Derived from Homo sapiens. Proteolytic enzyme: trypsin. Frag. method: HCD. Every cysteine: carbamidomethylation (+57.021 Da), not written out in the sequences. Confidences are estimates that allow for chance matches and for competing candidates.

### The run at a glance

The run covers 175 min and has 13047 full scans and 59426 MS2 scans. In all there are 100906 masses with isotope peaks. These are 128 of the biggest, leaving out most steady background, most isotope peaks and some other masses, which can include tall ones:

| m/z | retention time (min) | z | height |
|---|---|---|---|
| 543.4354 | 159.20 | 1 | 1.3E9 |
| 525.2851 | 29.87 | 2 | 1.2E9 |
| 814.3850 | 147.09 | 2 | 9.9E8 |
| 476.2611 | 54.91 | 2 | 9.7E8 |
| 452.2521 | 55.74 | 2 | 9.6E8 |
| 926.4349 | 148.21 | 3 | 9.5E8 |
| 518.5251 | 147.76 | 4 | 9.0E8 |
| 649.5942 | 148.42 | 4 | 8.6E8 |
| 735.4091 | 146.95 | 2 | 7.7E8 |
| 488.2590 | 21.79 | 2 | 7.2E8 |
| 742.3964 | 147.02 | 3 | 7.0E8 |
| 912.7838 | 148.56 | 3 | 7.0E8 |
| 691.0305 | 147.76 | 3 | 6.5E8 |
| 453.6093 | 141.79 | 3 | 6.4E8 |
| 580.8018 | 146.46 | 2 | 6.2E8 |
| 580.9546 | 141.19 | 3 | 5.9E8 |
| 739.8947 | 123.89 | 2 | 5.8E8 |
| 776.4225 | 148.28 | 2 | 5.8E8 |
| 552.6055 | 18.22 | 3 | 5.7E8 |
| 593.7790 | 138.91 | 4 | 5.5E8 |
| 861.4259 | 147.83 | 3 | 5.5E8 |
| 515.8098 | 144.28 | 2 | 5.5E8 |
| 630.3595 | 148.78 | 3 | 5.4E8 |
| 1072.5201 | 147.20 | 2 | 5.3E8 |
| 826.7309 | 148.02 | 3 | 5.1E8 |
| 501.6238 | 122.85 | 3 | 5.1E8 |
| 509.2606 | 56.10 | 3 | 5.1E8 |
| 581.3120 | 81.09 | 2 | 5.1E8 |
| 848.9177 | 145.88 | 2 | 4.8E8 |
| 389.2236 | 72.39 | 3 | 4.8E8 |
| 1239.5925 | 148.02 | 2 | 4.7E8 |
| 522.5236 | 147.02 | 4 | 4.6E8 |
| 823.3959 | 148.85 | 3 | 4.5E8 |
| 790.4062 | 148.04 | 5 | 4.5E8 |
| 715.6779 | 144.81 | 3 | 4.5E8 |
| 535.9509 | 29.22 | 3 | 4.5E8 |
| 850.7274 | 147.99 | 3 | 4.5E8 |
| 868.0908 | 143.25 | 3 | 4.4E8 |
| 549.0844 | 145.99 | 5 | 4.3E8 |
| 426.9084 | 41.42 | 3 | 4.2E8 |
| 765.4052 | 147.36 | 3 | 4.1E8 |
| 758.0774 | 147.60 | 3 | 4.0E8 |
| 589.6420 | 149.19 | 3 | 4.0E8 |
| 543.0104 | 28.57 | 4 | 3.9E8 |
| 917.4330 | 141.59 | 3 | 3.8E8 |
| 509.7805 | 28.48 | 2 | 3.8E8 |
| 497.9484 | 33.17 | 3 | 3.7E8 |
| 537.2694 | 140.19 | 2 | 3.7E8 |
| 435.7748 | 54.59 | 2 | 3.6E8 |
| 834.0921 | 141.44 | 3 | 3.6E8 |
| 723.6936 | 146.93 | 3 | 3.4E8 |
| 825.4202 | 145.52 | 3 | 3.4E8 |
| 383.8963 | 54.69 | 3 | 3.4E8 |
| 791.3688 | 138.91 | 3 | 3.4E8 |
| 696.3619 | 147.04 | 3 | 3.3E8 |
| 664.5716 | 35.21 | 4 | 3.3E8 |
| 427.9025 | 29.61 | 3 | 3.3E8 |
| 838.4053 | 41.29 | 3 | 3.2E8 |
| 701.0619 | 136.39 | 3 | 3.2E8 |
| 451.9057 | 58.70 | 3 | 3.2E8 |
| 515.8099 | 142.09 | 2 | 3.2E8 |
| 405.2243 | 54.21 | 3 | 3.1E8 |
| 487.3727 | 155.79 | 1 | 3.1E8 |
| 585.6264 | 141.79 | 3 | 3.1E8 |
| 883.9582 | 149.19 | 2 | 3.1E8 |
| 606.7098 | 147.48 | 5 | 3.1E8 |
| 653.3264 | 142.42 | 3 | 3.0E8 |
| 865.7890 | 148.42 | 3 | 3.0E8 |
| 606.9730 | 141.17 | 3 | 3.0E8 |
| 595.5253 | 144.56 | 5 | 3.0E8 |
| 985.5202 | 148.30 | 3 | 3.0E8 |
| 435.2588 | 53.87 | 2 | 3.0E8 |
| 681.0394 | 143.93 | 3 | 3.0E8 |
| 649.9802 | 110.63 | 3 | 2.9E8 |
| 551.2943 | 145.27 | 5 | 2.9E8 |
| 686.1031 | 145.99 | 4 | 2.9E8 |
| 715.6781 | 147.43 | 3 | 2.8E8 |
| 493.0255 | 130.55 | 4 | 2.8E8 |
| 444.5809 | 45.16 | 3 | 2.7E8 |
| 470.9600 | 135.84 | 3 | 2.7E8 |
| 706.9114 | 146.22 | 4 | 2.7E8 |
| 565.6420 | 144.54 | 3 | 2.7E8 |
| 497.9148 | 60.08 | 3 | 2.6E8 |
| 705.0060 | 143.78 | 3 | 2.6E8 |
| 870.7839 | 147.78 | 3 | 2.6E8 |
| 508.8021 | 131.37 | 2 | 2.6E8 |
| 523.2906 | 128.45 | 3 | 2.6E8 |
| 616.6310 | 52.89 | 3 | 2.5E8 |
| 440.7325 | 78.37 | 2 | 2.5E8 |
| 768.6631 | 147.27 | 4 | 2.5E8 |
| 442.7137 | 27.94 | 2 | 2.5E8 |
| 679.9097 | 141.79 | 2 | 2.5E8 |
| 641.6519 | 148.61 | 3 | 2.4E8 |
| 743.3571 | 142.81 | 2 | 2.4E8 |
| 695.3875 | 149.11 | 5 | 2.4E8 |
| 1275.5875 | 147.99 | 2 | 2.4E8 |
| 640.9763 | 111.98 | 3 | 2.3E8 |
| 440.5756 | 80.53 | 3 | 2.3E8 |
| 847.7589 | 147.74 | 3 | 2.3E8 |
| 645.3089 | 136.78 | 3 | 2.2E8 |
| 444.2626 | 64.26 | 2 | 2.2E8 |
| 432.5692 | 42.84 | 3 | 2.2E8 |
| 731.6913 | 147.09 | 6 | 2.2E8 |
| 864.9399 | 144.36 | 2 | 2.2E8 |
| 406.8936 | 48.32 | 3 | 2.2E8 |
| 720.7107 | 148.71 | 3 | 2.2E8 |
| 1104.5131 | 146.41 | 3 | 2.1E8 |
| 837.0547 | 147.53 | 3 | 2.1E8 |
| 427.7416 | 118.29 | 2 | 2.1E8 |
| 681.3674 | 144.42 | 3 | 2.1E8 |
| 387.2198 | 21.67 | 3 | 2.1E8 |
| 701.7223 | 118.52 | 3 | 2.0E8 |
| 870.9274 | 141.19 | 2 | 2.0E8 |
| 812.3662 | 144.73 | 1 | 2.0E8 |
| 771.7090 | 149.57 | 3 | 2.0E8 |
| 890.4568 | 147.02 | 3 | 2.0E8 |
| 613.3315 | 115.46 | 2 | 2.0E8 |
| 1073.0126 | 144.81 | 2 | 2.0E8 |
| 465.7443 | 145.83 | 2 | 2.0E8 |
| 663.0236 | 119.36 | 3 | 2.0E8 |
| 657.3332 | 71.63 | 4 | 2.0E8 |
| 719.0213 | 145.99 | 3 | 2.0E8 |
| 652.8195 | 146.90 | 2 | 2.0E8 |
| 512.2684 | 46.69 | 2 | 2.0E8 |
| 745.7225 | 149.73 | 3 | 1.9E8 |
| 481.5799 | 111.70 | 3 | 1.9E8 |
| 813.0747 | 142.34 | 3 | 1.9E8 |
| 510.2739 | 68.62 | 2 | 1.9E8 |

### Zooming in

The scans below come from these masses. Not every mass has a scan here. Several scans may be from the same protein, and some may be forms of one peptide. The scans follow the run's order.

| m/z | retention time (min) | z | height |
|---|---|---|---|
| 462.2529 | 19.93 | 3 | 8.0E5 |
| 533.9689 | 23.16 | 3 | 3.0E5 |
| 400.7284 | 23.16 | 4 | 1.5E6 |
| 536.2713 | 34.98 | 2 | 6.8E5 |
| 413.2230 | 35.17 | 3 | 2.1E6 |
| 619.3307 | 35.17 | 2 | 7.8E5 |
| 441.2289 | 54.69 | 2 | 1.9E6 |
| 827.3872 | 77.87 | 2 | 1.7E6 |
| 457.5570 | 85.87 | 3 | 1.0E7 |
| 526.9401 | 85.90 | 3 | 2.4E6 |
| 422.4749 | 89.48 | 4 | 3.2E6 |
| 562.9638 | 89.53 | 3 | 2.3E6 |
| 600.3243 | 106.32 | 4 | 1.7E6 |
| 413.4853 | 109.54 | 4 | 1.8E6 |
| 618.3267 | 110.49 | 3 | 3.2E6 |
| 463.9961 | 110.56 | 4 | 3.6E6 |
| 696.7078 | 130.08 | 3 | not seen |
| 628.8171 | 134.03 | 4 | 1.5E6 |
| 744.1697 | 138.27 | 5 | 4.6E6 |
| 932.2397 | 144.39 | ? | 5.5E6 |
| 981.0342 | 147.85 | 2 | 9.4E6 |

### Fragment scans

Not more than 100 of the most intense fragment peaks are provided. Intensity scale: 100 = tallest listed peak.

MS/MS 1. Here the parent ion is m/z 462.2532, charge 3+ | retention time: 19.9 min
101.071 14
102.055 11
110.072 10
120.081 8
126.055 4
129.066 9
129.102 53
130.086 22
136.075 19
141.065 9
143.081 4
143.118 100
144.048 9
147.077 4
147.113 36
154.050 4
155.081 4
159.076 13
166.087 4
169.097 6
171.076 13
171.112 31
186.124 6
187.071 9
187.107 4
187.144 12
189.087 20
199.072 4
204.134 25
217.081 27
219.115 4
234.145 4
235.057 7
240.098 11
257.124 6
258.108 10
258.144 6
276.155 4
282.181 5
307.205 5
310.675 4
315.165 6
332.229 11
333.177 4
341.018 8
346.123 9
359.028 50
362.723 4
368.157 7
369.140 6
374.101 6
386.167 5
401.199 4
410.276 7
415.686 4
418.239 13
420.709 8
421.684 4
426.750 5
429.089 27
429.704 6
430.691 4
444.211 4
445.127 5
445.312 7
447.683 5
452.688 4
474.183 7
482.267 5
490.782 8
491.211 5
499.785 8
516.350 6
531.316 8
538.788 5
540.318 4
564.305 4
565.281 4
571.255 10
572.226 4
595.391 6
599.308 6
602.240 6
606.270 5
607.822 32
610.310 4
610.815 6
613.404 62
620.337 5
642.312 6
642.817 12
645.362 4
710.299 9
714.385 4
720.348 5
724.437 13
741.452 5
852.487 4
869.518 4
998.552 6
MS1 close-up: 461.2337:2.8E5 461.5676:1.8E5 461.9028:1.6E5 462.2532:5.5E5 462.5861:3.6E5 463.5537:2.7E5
Possible peptides:
* AVSEEQQPALKGK - 0.99
Source protein: ATP-binding cassette sub-family F member 1 (ABCF1, Q8NE71)
Ions assigned: [(143.118, "a2"), (613.404, "y6"), (129.102, "y1-H2O"), (147.113, "y1"), (607.822, "y11²⁺"), (171.112, "b2"), (204.134, "y2"), (130.086, "y1-NH3"), (101.071, "immonium Q"), (724.437, "y7-NH3"), (102.055, "immonium E"), (332.229, "y3"), (346.123, "int. SEE"), (499.785, "y9²⁺"), (490.782, "y9-H2O²⁺"), (368.157, "int. EQQ-H2O"), (410.276, "int. PALK"), (445.312, "y4"), (474.183, "int. SEEQ"), (998.552, "y9"), (599.308, "y11-NH3²⁺"), (610.815, "b12-H2O²⁺"), (516.350, "y5"), (186.124, "y2-H2O"), (258.144, "b3"), (282.181, "int. PAL"), (386.167, "int. EQQ"), (741.452, "y7"), (307.205, "y6²⁺"), (426.750, "y8-NH3²⁺"), (869.518, "y8"), (564.305, "y10²⁺"), (362.723, "y7-NH3²⁺"), (852.487, "y8-NH3"), (187.107, "y2-NH3")]

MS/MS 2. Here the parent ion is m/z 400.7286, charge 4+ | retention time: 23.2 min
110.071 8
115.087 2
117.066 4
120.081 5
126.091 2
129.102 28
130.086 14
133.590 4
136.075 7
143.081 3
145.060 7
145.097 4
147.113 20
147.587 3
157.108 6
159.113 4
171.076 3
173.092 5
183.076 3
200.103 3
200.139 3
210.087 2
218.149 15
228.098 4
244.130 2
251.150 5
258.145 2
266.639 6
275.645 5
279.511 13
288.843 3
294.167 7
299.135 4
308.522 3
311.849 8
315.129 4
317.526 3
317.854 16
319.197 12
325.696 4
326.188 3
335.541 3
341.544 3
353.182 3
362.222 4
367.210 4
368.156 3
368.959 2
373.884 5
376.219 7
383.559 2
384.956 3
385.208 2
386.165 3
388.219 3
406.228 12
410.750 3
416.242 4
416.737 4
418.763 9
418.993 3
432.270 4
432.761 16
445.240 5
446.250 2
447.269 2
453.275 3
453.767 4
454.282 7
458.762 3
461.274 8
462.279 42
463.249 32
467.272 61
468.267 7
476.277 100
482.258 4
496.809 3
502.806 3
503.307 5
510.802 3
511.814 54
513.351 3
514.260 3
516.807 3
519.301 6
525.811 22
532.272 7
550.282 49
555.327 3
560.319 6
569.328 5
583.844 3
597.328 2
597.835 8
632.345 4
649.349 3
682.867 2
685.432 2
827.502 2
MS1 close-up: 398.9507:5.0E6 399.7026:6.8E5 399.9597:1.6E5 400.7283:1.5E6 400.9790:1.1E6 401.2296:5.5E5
Possible peptides:
* RHLSRTISVSGSTAK - 0.99
Source protein: DmX-like protein 2 (DMXL2, Q8TDJ6)
Ions assigned: [(476.277, "b8²⁺"), (467.272, "b8-H2O²⁺"), (550.282, "y6"), (463.249, "y5"), (129.102, "y1-H2O"), (525.811, "b9²⁺"), (147.113, "y1"), (317.854, "b8³⁺"), (432.761, "b7²⁺"), (218.149, "y2"), (130.086, "y1-NH3"), (319.197, "y3"), (406.228, "y4"), (110.071, "immonium H"), (597.835, "b11²⁺"), (532.272, "y6-H2O"), (376.219, "b6²⁺"), (145.060, "int. SG"), (294.167, "b2"), (560.319, "b10-H2O²⁺"), (266.639, "y6-H2O²⁺"), (569.328, "b10²⁺"), (173.092, "int. TA"), (275.645, "y6²⁺"), (445.240, "y5-H2O"), (251.150, "b6³⁺"), (325.696, "b5²⁺"), (145.097, "int. TA-CO"), (632.345, "b12-H2O²⁺"), (367.210, "b6-H2O²⁺"), (117.066, "int. SG-CO"), (147.587, "b2²⁺"), (200.139, "y2-H2O"), (288.843, "b7³⁺"), (388.219, "y4-H2O"), (516.807, "b9-H2O²⁺"), (649.349, "y7"), (682.867, "b13-H2O²⁺"), (597.328, "y12²⁺"), (244.130, "int. VSG")]

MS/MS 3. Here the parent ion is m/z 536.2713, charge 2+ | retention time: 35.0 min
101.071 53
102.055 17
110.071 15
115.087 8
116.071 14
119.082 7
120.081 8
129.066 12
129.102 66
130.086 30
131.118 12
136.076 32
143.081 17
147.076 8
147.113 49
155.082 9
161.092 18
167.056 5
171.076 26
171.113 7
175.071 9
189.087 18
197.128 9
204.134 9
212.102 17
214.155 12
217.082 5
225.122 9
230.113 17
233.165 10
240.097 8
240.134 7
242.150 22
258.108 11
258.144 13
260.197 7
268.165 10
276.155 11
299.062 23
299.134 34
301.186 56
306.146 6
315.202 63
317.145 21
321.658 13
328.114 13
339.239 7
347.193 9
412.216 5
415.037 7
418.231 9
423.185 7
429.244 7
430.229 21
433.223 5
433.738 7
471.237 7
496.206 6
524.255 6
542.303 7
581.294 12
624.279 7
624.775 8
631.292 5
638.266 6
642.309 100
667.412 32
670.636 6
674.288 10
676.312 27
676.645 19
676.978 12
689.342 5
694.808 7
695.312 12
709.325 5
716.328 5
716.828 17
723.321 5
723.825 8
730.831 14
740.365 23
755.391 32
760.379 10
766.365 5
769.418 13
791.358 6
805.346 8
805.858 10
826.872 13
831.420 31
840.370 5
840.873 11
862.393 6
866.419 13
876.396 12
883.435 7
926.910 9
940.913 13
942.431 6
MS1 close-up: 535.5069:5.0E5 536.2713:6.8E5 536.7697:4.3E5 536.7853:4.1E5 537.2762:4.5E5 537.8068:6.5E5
Possible peptides:
* STQLPDDPAK - 0.99
Source protein: Dynactin subunit 4 (DCTN4, Q9UJW0)
Ions assigned: [(642.309, "b6"), (129.102, "y1-H2O"), (315.202, "y3"), (101.071, "immonium Q"), (147.113, "y1"), (299.134, "b3-H2O"), (755.391, "y7"), (130.086, "y1-NH3"), (171.076, "b2-H2O"), (430.229, "b4"), (317.145, "b3"), (161.092, "a2"), (189.087, "b2"), (328.114, "int. PDD"), (866.419, "y8-NH3"), (321.658, "y6²⁺"), (496.206, "int. PDDPA"), (412.216, "b4-H2O"), (433.223, "y8-H2O²⁺")]

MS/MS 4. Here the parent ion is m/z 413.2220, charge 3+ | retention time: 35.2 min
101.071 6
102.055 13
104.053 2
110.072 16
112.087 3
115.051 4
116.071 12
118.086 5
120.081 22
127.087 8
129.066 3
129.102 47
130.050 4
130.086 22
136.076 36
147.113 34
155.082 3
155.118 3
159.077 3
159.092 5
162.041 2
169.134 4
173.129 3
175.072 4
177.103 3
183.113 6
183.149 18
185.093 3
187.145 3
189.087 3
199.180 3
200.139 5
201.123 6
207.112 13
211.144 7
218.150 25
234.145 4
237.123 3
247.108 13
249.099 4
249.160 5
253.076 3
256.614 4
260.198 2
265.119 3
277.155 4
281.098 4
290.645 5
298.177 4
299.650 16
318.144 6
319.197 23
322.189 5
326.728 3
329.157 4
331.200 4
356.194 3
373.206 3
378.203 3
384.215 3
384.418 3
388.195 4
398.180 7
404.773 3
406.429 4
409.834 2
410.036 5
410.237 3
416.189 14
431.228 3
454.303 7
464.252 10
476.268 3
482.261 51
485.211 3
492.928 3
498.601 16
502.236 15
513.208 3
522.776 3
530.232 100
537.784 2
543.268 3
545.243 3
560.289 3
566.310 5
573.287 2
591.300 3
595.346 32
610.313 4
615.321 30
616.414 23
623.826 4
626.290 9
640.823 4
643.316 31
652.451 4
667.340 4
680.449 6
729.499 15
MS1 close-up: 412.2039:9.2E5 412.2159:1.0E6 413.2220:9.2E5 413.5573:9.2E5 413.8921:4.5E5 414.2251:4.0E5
Possible peptides:
* RDGSNIIYTAK - 0.99
Source protein: DnaJ homolog subfamily B member 4 (DNAJB4, Q9UDY4)
Ions assigned: [(530.232, "b5"), (482.261, "y4"), (129.102, "y1-H2O"), (136.076, "immonium Y"), (147.113, "y1"), (595.346, "y5"), (643.316, "b6"), (615.321, "a6"), (218.150, "y2"), (319.197, "y3"), (130.086, "y1-NH3"), (502.236, "a5"), (416.189, "b4"), (247.108, "int. YT-H2O"), (464.252, "y4-H2O"), (626.290, "b6-NH3"), (398.180, "b4-H2O"), (201.123, "y2-NH3"), (249.160, "int. IY-CO"), (200.139, "y2-H2O"), (277.155, "int. IY"), (256.614, "b5-H2O²⁺"), (388.195, "a4"), (329.157, "b3"), (298.177, "y5²⁺"), (378.203, "int. IYT"), (265.119, "int. YT"), (513.208, "b5-NH3"), (112.087, "immonium R-NH3"), (237.123, "int. YT-CO")]

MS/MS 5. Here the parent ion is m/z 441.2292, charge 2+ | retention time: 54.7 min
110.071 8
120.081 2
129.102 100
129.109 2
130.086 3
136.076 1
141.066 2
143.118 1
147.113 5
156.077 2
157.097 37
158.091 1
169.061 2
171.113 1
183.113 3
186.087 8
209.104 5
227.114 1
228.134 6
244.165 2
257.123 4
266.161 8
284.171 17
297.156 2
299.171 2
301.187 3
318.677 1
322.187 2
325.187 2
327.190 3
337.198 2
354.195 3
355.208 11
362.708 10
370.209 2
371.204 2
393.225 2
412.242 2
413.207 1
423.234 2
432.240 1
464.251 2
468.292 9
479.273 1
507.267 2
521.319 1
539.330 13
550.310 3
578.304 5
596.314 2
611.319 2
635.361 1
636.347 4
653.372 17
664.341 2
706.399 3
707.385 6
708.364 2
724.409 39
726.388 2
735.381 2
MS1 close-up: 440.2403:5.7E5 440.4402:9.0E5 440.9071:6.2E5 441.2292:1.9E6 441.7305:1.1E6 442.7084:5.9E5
Possible peptides:
* GVNFYGPK - 0.99
Source protein: DDB1- and CUL4-associated factor 8 (DCAF8, Q5TAQ9)
Ions assigned: [(129.102, "a2"), (157.097, "b2"), (147.113, "y1"), (301.187, "y3"), (130.086, "y1-NH3"), (464.251, "y4"), (244.165, "y2"), (611.319, "y5"), (120.081, "immonium F"), (136.076, "immonium Y")]

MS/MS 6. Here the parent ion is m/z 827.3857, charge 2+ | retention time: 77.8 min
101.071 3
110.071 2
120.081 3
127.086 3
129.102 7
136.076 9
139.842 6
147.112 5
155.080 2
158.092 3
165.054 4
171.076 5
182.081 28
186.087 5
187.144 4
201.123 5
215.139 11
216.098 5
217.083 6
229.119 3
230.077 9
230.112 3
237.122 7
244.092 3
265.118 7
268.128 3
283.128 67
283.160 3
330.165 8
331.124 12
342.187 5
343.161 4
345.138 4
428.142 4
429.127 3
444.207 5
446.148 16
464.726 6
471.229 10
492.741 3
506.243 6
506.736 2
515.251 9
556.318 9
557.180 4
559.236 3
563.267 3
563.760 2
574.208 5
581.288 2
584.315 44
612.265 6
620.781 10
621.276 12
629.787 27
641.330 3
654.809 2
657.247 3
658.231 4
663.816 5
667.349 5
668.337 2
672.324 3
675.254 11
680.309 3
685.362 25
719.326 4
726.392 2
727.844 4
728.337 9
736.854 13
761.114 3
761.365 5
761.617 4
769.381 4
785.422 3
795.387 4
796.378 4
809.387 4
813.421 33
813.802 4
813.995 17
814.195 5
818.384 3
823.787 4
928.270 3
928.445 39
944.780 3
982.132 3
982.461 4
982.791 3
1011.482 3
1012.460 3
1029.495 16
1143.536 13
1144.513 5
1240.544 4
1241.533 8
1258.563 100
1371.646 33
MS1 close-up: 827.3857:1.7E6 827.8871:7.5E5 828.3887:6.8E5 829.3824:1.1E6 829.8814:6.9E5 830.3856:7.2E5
Possible peptides:
* NAREITQDTNDITY - 0.99
Source protein: Tyrosine-protein phosphatase non-receptor type substrate 1 (SIRPA, P78324)
Ions assigned: [(1258.563, "b11"), (283.128, "y2"), (584.315, "b5"), (928.445, "b8"), (1371.646, "b12"), (813.421, "b7"), (182.081, "y1"), (629.787, "b11²⁺"), (685.362, "b6"), (1029.495, "b9"), (446.148, "int. DTND"), (736.854, "b13²⁺"), (1143.536, "b10"), (621.276, "b11-NH3²⁺"), (331.124, "int. DTN"), (215.139, "int. IT"), (620.781, "b11-H2O²⁺"), (471.229, "b4"), (728.337, "b13-NH3²⁺"), (515.251, "b9²⁺"), (136.076, "immonium Y"), (556.318, "a5"), (230.077, "int. ND"), (330.165, "int. DIT"), (1241.533, "b11-NH3"), (265.118, "y2-H2O"), (217.083, "int. DT"), (506.243, "b9-H2O²⁺"), (464.726, "b8²⁺"), (342.187, "b3"), (761.365, "y13-H2O²⁺"), (186.087, "b2"), (201.123, "int. DI-CO"), (216.098, "int. TN"), (667.349, "b6-H2O"), (444.207, "int. TNDI"), (187.144, "int. IT-CO"), (1240.544, "b11-H2O"), (727.844, "b13-H2O²⁺"), (343.161, "int. NDI"), (345.138, "int. TQD"), (818.384, "prec-H2O²⁺"), (101.071, "immonium Q"), (563.267, "b10-H2O²⁺"), (1012.460, "b9-NH3"), (229.119, "int. DI"), (230.112, "int. TQ"), (785.422, "a7"), (1011.482, "b9-H2O"), (244.092, "int. QD"), (158.092, "a2"), (506.736, "b9-NH3²⁺"), (668.337, "b6-NH3"), (563.760, "b10-NH3²⁺")]

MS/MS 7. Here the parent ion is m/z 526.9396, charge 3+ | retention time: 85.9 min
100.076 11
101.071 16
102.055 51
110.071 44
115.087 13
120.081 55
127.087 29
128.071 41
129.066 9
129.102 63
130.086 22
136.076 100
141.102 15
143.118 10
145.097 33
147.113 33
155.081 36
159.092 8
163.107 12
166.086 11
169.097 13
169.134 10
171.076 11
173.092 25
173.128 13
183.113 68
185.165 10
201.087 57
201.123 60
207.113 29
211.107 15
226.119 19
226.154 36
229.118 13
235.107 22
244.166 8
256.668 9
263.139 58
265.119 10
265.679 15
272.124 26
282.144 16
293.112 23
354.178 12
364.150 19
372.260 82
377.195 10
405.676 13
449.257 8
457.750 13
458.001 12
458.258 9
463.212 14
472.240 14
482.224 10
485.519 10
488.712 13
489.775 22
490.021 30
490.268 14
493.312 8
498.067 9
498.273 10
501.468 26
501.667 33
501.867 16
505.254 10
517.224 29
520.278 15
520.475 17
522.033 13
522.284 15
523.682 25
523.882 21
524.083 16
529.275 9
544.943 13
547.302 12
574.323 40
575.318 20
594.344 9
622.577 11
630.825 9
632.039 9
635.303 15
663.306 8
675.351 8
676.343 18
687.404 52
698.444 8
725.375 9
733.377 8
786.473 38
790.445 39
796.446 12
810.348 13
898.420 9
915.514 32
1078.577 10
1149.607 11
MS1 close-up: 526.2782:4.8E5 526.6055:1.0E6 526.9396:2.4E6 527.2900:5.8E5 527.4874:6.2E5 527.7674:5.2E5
Possible peptides:
* EVAEAYEVLSDPKK as its M+1 isotope - 0.99
Source protein: DnaJ homolog subfamily B member 4 (DNAJB4, Q9UDY4)
Ions assigned: [(136.076, "immonium Y"), (372.260, "y3"), (129.102, "y1-H2O"), (201.123, "a2"), (687.404, "y6"), (102.055, "a1"), (574.323, "y5"), (786.473, "y7"), (147.113, "y1"), (915.514, "y8"), (272.124, "int. AEA"), (130.086, "y1-NH3"), (364.150, "int. EAY"), (282.144, "b3-H2O"), (211.107, "b2-H2O"), (229.118, "b2"), (1149.607, "y10"), (482.224, "b5-H2O"), (1078.577, "y9"), (630.825, "y11-H2O²⁺"), (458.258, "y8²⁺"), (449.257, "y8-H2O²⁺"), (675.351, "y12²⁺")]

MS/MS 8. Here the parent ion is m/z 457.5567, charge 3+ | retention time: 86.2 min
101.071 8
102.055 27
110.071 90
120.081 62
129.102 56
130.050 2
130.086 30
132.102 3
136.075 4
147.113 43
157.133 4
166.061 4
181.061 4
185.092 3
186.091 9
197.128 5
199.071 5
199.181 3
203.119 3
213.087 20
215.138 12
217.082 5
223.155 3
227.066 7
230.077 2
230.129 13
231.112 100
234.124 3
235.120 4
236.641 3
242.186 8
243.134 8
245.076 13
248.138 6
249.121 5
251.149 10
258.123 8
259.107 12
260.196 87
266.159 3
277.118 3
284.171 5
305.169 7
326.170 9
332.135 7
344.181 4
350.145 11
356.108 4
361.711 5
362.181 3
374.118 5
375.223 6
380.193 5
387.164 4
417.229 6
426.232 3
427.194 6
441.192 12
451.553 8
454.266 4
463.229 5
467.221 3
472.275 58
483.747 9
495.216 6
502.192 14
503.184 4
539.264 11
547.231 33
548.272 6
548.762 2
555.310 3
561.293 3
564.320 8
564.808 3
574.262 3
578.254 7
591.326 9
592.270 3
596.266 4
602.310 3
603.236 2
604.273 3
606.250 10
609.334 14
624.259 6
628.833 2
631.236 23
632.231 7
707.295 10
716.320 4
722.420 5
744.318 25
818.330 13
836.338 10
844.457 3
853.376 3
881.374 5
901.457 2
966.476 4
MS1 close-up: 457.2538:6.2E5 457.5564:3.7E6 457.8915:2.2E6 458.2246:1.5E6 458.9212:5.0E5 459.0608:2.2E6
Possible peptides:
* QFEDELHPDLK - 0.99
Source protein: Peptidyl-prolyl cis-trans isomerase-like 1 (PPIL1, Q9Y3C6)
Ions assigned: [(110.071, "immonium H"), (260.196, "y2"), (120.081, "immonium F"), (472.275, "y4"), (129.102, "y1-H2O"), (147.113, "y1"), (547.231, "b9-H2O²⁺"), (130.086, "y1-NH3"), (102.055, "immonium E"), (744.318, "b6-H2O"), (631.236, "b5-H2O"), (213.087, "int. PD"), (609.334, "y5"), (502.192, "b4-H2O"), (245.076, "int. ED"), (259.107, "b2-NH3"), (215.138, "int. EL-CO"), (441.192, "b7-H2O²⁺"), (539.264, "y9-H2O²⁺"), (350.145, "int. HPD"), (251.149, "int. LH"), (483.747, "y8²⁺"), (591.326, "y5-H2O"), (326.170, "int. PDL"), (451.553, "prec-H2O³⁺"), (242.186, "y2-H2O"), (101.071, "a1"), (258.123, "b2-H2O"), (243.134, "int. EL"), (227.066, "int. ED-H2O"), (305.169, "y5²⁺"), (375.223, "y3"), (495.216, "int. DELH"), (248.138, "a2"), (548.272, "y9²⁺"), (417.229, "y7-H2O²⁺"), (217.082, "int. ED-CO"), (463.229, "int. LHPD"), (374.118, "int. EDE"), (249.121, "int. FE-CO"), (380.193, "int. ELH"), (881.374, "b7-H2O"), (361.711, "y6²⁺"), (722.420, "y6"), (235.120, "int. HP"), (356.108, "int. EDE-H2O"), (454.266, "y4-H2O"), (387.164, "b3-H2O"), (277.118, "int. FE"), (223.155, "int. LH-CO"), (426.232, "y7²⁺"), (236.641, "y4²⁺"), (185.092, "int. PD-CO"), (362.181, "int. ELH-H2O")]

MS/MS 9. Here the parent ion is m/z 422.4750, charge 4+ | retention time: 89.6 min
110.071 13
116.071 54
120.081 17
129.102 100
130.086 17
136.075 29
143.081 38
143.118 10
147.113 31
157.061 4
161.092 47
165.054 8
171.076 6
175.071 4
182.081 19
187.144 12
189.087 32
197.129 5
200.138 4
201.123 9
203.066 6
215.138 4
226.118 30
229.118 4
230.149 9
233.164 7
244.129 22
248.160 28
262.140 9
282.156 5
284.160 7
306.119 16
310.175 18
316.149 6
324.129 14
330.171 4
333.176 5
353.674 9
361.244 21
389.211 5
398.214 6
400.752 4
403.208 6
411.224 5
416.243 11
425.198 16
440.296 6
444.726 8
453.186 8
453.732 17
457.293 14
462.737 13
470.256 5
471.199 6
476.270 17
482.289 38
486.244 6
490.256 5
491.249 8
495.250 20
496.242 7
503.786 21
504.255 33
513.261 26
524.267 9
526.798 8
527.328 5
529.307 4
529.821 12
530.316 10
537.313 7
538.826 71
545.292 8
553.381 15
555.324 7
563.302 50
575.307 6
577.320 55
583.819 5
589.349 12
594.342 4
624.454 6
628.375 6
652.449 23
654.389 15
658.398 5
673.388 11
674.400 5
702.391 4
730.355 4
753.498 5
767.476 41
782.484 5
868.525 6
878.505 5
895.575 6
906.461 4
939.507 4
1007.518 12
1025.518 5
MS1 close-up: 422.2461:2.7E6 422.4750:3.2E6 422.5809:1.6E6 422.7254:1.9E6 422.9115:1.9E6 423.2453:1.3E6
Possible peptides:
* EGHFPRVTTVSDLTK - 0.99
Source protein: Tyrosine-protein phosphatase non-receptor type substrate 1 (SIRPA, P78324) (or a close relative)
Ions assigned: [(129.102, "y1-H2O"), (116.071, "y2-NH3²⁺"), (563.302, "y5"), (504.255, "b9-H2O²⁺"), (147.113, "y1"), (248.160, "y2"), (513.261, "b9²⁺"), (361.244, "y3"), (476.270, "y4"), (130.086, "y1-NH3"), (120.081, "immonium F"), (453.732, "b8-H2O²⁺"), (306.119, "b3-H2O"), (654.389, "int. PRVTTV"), (324.129, "b3"), (462.737, "b8²⁺"), (110.071, "immonium H"), (230.149, "y2-H2O"), (353.674, "b6-H2O²⁺"), (453.186, "b4-H2O"), (545.292, "y5-H2O"), (555.324, "int. PRVTT"), (471.199, "b4"), (403.208, "b7-H2O²⁺"), (316.149, "int. SDL"), (282.156, "y5²⁺"), (1025.518, "b9"), (906.461, "b8-H2O")]

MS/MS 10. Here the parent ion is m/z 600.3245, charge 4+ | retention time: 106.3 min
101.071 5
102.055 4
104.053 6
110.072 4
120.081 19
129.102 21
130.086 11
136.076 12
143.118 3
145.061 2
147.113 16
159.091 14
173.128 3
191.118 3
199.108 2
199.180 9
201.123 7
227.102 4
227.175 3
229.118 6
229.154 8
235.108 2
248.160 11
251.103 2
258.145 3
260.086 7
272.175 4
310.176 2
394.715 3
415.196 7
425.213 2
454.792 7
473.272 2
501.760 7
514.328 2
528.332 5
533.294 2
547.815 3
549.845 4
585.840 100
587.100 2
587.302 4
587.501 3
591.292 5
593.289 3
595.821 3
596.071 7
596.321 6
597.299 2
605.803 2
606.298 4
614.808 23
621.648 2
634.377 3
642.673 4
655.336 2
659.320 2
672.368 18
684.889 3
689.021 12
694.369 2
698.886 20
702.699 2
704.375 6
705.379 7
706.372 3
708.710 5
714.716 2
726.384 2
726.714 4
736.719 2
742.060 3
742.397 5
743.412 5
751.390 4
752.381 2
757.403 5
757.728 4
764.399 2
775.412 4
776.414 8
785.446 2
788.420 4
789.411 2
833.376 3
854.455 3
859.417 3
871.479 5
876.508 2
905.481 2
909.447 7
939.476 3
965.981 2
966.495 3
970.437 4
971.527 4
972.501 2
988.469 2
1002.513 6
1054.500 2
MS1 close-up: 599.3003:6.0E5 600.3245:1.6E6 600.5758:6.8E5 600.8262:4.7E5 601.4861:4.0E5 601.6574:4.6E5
Possible peptides:
* ARRILAGLGFDPEMQNRPTQK - 0.99
Source protein: ATP-binding cassette sub-family F member 1 (ABCF1, Q8NE71)
Ions assigned: [(585.840, "b11²⁺"), (614.808, "y10²⁺"), (129.102, "y1-H2O"), (698.886, "b13²⁺"), (120.081, "immonium F"), (147.113, "y1"), (130.086, "y1-NH3"), (199.180, "int. IL-CO"), (776.414, "y20³⁺"), (596.071, "prec-NH3⁴⁺"), (454.792, "b9²⁺"), (501.760, "y8²⁺"), (596.321, "prec-NH3⁴⁺ iso1"), (1002.513, "y8"), (104.053, "immonium M"), (871.479, "y7"), (101.071, "immonium Q"), (528.332, "b10²⁺"), (708.710, "b19³⁺"), (743.412, "y6"), (751.390, "b20³⁺"), (642.673, "b17³⁺"), (606.298, "y10-NH3²⁺"), (227.102, "int. PE"), (102.055, "immonium E"), (227.175, "int. IL"), (595.821, "prec-H2O⁴⁺"), (854.455, "y7-NH3"), (258.145, "y2-NH3"), (859.417, "y15²⁺"), (199.108, "int. PT"), (605.803, "y10-H2O²⁺"), (473.272, "y4"), (726.384, "y6-NH3"), (764.399, "b14²⁺")]

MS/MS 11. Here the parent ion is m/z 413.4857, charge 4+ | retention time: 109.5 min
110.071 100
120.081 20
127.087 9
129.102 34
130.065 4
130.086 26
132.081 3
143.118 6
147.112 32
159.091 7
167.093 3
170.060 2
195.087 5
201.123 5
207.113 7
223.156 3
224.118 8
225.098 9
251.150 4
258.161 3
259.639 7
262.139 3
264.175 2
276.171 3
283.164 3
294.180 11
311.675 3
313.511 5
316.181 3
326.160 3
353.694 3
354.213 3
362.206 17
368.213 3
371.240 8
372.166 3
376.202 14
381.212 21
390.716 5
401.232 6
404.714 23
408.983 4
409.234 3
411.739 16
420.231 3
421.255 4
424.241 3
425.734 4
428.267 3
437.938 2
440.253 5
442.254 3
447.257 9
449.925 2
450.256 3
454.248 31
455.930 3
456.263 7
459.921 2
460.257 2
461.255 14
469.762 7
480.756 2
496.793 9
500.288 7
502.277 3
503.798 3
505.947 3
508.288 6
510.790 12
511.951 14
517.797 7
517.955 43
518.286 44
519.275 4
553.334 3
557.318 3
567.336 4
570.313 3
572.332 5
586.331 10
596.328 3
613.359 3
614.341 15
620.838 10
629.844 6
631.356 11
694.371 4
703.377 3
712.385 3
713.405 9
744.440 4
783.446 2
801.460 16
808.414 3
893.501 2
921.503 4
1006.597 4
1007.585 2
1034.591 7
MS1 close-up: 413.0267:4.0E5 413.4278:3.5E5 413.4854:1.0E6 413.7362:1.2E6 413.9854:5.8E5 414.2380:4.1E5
Possible peptides:
* VWRLTGHGLIHSFK - 0.99
Source protein: DmX-like protein 2 (DMXL2, Q8TDJ6)
Ions assigned: [(110.071, "immonium H"), (518.286, "y13³⁺ iso1"), (517.955, "y13³⁺"), (129.102, "y1-H2O"), (147.112, "y1"), (454.248, "b8²⁺"), (130.086, "y1-NH3"), (381.212, "y3"), (120.081, "immonium F"), (801.460, "y7"), (461.255, "y8-NH3²⁺"), (510.790, "b9²⁺"), (294.180, "y2"), (631.356, "y5"), (225.098, "int. HS"), (713.405, "b6"), (371.240, "int. RLT"), (259.639, "y4²⁺"), (469.762, "y8²⁺"), (159.091, "immonium W"), (401.232, "y7²⁺"), (313.511, "y8³⁺"), (195.087, "int. GH"), (251.150, "int. IH"), (408.983, "prec-H2O⁴⁺"), (425.734, "b7²⁺"), (421.255, "int. HGLI"), (744.440, "y6"), (921.503, "y8-NH3"), (567.336, "b10²⁺"), (258.161, "a2"), (409.234, "prec-NH3⁴⁺"), (316.181, "y5²⁺"), (372.166, "int. HSF"), (455.930, "y12³⁺"), (557.318, "int. WRLT"), (502.277, "b13³⁺"), (442.254, "b3"), (596.328, "y11-H2O²⁺"), (276.171, "y2-H2O"), (167.093, "int. GH-CO"), (223.156, "int. IH-CO"), (424.241, "b11³⁺"), (783.446, "y7-H2O")]

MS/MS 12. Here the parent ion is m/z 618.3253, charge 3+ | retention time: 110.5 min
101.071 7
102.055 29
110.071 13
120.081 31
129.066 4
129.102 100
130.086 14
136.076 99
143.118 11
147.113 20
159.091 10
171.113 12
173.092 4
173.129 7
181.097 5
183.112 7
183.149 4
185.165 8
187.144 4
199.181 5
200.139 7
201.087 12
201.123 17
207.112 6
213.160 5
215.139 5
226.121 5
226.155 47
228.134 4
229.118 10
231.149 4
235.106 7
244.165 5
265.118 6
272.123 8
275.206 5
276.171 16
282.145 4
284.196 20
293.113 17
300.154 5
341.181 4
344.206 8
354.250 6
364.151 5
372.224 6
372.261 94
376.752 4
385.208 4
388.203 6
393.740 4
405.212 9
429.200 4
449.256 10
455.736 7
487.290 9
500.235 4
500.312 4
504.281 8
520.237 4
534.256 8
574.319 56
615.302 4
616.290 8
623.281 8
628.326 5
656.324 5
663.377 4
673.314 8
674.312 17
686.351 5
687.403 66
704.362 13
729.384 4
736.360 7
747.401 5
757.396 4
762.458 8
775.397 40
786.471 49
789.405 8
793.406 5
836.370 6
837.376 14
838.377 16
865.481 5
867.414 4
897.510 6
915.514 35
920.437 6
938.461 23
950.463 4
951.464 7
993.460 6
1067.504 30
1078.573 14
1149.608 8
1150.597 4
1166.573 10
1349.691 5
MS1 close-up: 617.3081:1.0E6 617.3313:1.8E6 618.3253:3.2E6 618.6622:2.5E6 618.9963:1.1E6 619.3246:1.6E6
Possible peptides:
* FKEVAEAYEVLSDPKK - 0.99
Source protein: DnaJ homolog subfamily B member 4 (DNAJB4, Q9UDY4)
Ions assigned: [(129.102, "y1-H2O"), (136.076, "immonium Y"), (372.261, "y3"), (687.403, "y6"), (574.319, "y5"), (786.471, "y7"), (226.155, "int. PK"), (775.397, "b7"), (915.514, "y8"), (120.081, "immonium F"), (1067.504, "b9"), (102.055, "immonium E"), (938.461, "b8"), (147.113, "y1"), (201.123, "int. LS"), (293.113, "int. YE"), (276.171, "b2"), (130.086, "y1-NH3"), (1078.573, "y9"), (704.362, "b6"), (171.113, "int. VA"), (201.087, "int. AE"), (143.118, "int. VA-CO"), (449.256, "y8-H2O²⁺"), (1166.573, "b10"), (229.118, "int. EV"), (405.212, "b3"), (487.290, "y4"), (504.281, "b4"), (1149.608, "y10"), (534.256, "b9²⁺"), (344.206, "y6²⁺"), (272.123, "int. AEA"), (789.405, "y14²⁺"), (185.165, "int. VL-CO"), (173.129, "int. LS-CO"), (183.112, "int. LS-H2O"), (235.106, "int. AY"), (207.112, "int. AY-CO"), (897.510, "y8-H2O"), (265.118, "int. YE-CO"), (354.250, "y3-H2O"), (388.203, "b7²⁺"), (686.351, "b6-H2O"), (275.206, "y2"), (747.401, "a7"), (213.160, "int. VL"), (300.154, "int. EVA"), (1349.691, "y12"), (364.151, "int. EAY"), (173.092, "int. AE-CO"), (341.181, "int. DPK"), (429.200, "int. EVAE"), (393.740, "y7²⁺"), (282.145, "int. EVA-H2O")]
Likely co-fragmented peptide: HNLEELEQVVYKPQK (3+, m/z 618.66): y3 372.224, b5 623.281, b6 736.360, b8 993.460

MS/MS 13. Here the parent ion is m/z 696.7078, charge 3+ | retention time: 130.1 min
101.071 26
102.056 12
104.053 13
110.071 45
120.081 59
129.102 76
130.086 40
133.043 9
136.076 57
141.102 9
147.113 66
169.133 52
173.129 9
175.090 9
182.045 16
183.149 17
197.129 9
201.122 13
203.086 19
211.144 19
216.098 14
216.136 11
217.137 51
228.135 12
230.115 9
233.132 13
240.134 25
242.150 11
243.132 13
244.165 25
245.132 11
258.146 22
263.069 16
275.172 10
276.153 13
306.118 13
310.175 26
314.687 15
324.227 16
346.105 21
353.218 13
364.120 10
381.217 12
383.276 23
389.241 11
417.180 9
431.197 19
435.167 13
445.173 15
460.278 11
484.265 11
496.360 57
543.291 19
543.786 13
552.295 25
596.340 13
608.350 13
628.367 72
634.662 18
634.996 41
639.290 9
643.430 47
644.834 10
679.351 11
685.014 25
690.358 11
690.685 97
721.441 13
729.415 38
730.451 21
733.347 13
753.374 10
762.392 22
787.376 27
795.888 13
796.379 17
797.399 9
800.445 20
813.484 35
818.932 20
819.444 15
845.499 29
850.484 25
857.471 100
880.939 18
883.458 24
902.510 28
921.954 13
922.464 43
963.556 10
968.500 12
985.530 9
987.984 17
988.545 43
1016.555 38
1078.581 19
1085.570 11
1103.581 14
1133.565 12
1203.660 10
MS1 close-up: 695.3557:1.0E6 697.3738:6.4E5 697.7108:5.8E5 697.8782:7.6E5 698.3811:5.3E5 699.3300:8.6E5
Possible peptides:
* RLLLFSDGNSQGATPAAIEK - 0.99
Source protein: Collagen alpha-1(VI) chain (COL6A1, P12109)
Ions assigned: [(857.471, "y9"), (129.102, "y1-H2O"), (628.367, "y6"), (147.113, "y1"), (120.081, "immonium F"), (496.360, "b4"), (643.430, "b5"), (130.086, "y1-NH3"), (729.415, "y7"), (1016.555, "b9"), (845.499, "b7"), (902.510, "b8"), (101.071, "immonium Q"), (240.134, "int. PAA"), (552.295, "b10²⁺"), (383.276, "b3"), (258.146, "y2-H2O"), (730.451, "b6"), (800.445, "y8"), (543.291, "b10-H2O²⁺"), (314.687, "y6²⁺"), (1103.581, "b10"), (276.153, "y2"), (353.218, "int. PAAI"), (543.786, "b10-NH3²⁺"), (968.500, "y10-NH3"), (102.056, "immonium E"), (389.241, "y3"), (484.265, "y10-H2O²⁺"), (460.278, "y4"), (1085.570, "b10-H2O"), (644.834, "b12²⁺"), (230.115, "int. GAT"), (985.530, "y10")]

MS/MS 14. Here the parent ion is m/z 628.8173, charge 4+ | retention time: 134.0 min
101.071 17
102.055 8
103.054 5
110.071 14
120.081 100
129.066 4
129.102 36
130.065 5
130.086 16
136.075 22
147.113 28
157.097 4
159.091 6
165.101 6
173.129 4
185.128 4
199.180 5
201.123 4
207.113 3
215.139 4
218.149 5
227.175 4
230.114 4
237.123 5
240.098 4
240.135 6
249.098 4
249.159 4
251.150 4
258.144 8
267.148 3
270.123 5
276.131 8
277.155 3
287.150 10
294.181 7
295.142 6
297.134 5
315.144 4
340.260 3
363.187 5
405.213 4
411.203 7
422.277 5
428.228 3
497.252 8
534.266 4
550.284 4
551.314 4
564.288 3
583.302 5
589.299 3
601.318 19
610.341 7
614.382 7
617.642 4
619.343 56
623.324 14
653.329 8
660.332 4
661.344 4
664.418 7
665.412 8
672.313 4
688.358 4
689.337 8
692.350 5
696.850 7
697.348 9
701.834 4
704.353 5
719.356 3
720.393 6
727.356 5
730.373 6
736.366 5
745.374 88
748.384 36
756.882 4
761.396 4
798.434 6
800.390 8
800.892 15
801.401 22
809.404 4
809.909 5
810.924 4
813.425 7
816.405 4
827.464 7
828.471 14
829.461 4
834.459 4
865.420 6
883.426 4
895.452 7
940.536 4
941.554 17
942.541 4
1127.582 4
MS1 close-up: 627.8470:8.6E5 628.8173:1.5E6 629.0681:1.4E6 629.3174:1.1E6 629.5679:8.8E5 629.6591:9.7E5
Possible peptides:
* KETEIFFQPSQGYRPPPFSEK - 0.99
Source protein: DmX-like protein 2 (DMXL2, Q8TDJ6)
Ions assigned: [(120.081, "immonium F"), (745.374, "y13²⁺"), (129.102, "y1-H2O"), (748.384, "b6"), (147.113, "y1"), (136.075, "immonium Y"), (601.318, "b5"), (101.071, "immonium Q"), (130.086, "y1-NH3"), (800.892, "y14-NH3²⁺"), (497.252, "y13³⁺"), (276.131, "int. FQ"), (689.337, "int. PSQGYR"), (800.390, "y14-H2O²⁺"), (258.144, "b2"), (653.329, "y11²⁺"), (102.055, "immonium E"), (895.452, "b7"), (240.135, "b2-H2O"), (730.373, "b6-H2O"), (295.142, "int. FF"), (720.393, "a6"), (704.353, "y6"), (809.909, "y14²⁺ iso1"), (363.187, "y3"), (736.366, "y13-H2O²⁺"), (583.302, "b5-H2O"), (809.404, "y14²⁺"), (267.148, "int. FF-CO"), (589.299, "y10²⁺")]

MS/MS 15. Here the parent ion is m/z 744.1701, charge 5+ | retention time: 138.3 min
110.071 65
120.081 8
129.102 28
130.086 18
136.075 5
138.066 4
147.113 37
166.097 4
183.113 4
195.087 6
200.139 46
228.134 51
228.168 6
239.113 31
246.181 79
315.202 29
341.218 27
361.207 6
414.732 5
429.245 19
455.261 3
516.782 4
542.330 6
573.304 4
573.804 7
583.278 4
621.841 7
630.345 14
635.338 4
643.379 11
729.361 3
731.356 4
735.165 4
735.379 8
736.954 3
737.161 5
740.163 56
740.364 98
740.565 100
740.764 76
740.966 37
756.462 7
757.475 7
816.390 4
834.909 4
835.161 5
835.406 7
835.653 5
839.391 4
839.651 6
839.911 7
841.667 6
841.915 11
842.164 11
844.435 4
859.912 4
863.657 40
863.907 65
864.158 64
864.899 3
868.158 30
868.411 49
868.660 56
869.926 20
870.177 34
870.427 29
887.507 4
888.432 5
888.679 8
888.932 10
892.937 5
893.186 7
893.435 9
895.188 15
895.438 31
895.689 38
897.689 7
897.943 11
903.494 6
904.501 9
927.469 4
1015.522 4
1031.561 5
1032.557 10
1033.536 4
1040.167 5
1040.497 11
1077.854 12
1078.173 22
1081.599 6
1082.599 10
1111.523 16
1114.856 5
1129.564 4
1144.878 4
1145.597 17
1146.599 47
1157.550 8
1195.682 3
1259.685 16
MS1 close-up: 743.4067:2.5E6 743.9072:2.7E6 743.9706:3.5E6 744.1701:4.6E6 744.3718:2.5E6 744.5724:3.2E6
Possible peptides:
* HTIFGRVCQGIGMVNRVGMVETNSQDRPVDDVK as its M+2 isotope - 0.85
Source protein: Peptidyl-prolyl cis-trans isomerase-like 1 (PPIL1, Q9Y3C6)
Ions assigned: [(740.565, "prec-NH3⁵⁺ iso1"), (740.364, "prec-NH3⁵⁺"), (246.181, "y2"), (740.764, "prec-NH3⁵⁺ iso2"), (110.071, "immonium H"), (740.163, "prec-H2O⁵⁺"), (228.134, "int. GIG"), (740.966, "prec-NH3⁵⁺ iso3"), (147.113, "y1"), (239.113, "b2"), (129.102, "y1-H2O"), (130.086, "y1-NH3"), (120.081, "immonium F"), (361.207, "y3"), (414.732, "y7²⁺"), (1129.564, "y20²⁺"), (729.361, "b13²⁺")]

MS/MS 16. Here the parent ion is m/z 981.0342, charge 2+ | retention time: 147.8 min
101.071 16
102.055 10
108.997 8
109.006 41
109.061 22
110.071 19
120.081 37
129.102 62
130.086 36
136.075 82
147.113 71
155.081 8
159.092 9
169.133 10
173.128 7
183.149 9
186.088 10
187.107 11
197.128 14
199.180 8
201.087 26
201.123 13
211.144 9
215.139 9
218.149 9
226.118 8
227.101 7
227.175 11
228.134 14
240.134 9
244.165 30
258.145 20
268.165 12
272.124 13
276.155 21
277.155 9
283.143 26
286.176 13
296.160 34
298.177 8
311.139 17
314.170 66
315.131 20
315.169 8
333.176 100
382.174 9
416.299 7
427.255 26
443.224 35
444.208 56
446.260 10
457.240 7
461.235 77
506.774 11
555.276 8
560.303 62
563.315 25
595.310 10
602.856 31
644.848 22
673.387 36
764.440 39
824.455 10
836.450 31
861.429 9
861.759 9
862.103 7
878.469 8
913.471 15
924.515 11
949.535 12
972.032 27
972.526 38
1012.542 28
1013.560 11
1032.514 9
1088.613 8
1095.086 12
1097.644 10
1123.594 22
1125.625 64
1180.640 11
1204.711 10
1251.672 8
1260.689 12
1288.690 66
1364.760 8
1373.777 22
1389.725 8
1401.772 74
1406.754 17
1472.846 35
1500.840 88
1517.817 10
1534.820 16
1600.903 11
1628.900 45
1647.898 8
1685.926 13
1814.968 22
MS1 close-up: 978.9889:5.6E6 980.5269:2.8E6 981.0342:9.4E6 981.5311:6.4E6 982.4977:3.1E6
Possible peptides:
* (ac)-ASLLQSDRVLYLVQGEK - 0.99
Source protein: Dynactin subunit 4 (DCTN4, Q9UJW0)
Ions assigned: [(333.176, "y3"), (1500.840, "b13"), (136.075, "immonium Y"), (461.235, "y4"), (1401.772, "b12"), (147.113, "y1"), (1288.690, "b11"), (314.170, "b3"), (1125.625, "b10"), (129.102, "y1-H2O"), (560.303, "y5"), (444.208, "y4-NH3"), (1628.900, "b14"), (972.526, "prec-NH3²⁺"), (673.387, "y6"), (130.086, "y1-NH3"), (443.224, "y4-H2O"), (1472.846, "a13"), (296.160, "b3-H2O"), (836.450, "y7"), (602.856, "y10²⁺"), (1012.542, "b9"), (972.032, "prec-H2O²⁺"), (201.087, "b2"), (427.255, "b4"), (563.315, "b10²⁺"), (1814.968, "b16"), (644.848, "b11²⁺"), (1373.777, "a12"), (276.155, "y2"), (315.131, "int. QGE"), (258.145, "y2-H2O"), (1406.754, "y12"), (101.071, "immonium Q"), (1534.820, "y13"), (913.471, "b8"), (228.134, "int. VQ"), (201.123, "int. SL"), (1685.926, "b15"), (286.176, "a3"), (1260.689, "a11"), (949.535, "y8"), (506.774, "b9²⁺"), (227.175, "int. LL"), (1600.903, "a14"), (924.515, "y16²⁺"), (1204.711, "y10"), (824.455, "y14²⁺"), (186.088, "int. QG"), (102.055, "immonium E"), (277.155, "int. LY"), (199.180, "int. LL-CO"), (1389.725, "y12-NH3"), (315.169, "y3-H2O"), (1647.898, "y14"), (457.240, "b8²⁺"), (173.128, "int. SL-CO")]

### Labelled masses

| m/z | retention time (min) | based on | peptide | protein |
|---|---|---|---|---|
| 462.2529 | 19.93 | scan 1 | AVSEEQQPALKGK | ABCF1 |
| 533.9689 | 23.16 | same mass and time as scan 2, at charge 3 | RHLSRTISVSGSTAK | DMXL2 |
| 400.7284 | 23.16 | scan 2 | RHLSRTISVSGSTAK | DMXL2 |
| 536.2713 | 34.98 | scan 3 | STQLPDDPAK | DCTN4 |
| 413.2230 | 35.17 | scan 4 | RDGSNIIYTAK | DNAJB4 |
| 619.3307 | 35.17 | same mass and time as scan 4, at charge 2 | RDGSNIIYTAK | DNAJB4 |
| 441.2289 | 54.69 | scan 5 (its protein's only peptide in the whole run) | GVNFYGPK | DCAF8 (rests on one peptide) |
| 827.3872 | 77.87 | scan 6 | NAREITQDTNDITY | SIRPA |
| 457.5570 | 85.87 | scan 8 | QFEDELHPDLK | PPIL1 |
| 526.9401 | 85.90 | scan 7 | EVAEAYEVLSDPKK as its M+1 isotope | DNAJB4 |
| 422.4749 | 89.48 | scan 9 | EGHFPRVTTVSDLTK | SIRPA (or a close relative) |
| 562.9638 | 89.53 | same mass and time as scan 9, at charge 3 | EGHFPRVTTVSDLTK | SIRPA (or a close relative) |
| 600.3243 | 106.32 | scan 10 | ARRILAGLGFDPEMQNRPTQK | ABCF1 |
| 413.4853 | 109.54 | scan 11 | VWRLTGHGLIHSFK | DMXL2 |
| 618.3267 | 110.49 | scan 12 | FKEVAEAYEVLSDPKK | DNAJB4 |
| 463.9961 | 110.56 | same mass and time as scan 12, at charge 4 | FKEVAEAYEVLSDPKK | DNAJB4 |
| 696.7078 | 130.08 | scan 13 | RLLLFSDGNSQGATPAAIEK | COL6A1 |
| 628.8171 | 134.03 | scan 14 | KETEIFFQPSQGYRPPPFSEK | DMXL2 |
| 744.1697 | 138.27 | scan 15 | HTIFGRVCQGIGMVNRVGMVETNSQDRPVDDVK as its M+2 isotope | PPIL1 |
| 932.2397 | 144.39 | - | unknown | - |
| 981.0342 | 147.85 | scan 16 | (ac)-ASLLQSDRVLYLVQGEK | DCTN4 |

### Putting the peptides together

- Scans 1 and 10: 2 peptides of ATP-binding cassette sub-family F member 1 (ABCF1, Q8NE71). These scans cover residues 164-176 and 431-451 of its 845 residues.
- Scans 2, 11 and 14: 3 peptides of DmX-like protein 2 (DMXL2, Q8TDJ6). These scans cover residues 871-891, 1393-1407 and 2968-2981 of its 3036 residues.
- Scans 3 and 16: 2 peptides of Dynactin subunit 4 (DCTN4, Q9UJW0). These scans cover residues 2-18 and 91-100 of its 460 residues.
- Scans 4, 7 and 12: 3 peptides of DnaJ homolog subfamily B member 4 (DNAJB4, Q9UDY4). These scans cover residues 45-60 and 245-255 of its 337 residues.
- Scans 6 and 9: 2 peptides of Tyrosine-protein phosphatase non-receptor type substrate 1 (SIRPA, P78324). These scans cover residues 84-98 and 416-429 of its 504 residues. 1 of the peptides could also come from a close relative.
- Scans 8 and 15: 2 peptides of Peptidyl-prolyl cis-trans isomerase-like 1 (PPIL1, Q9Y3C6). These scans cover residues 81-91 and 126-158 of its 166 residues.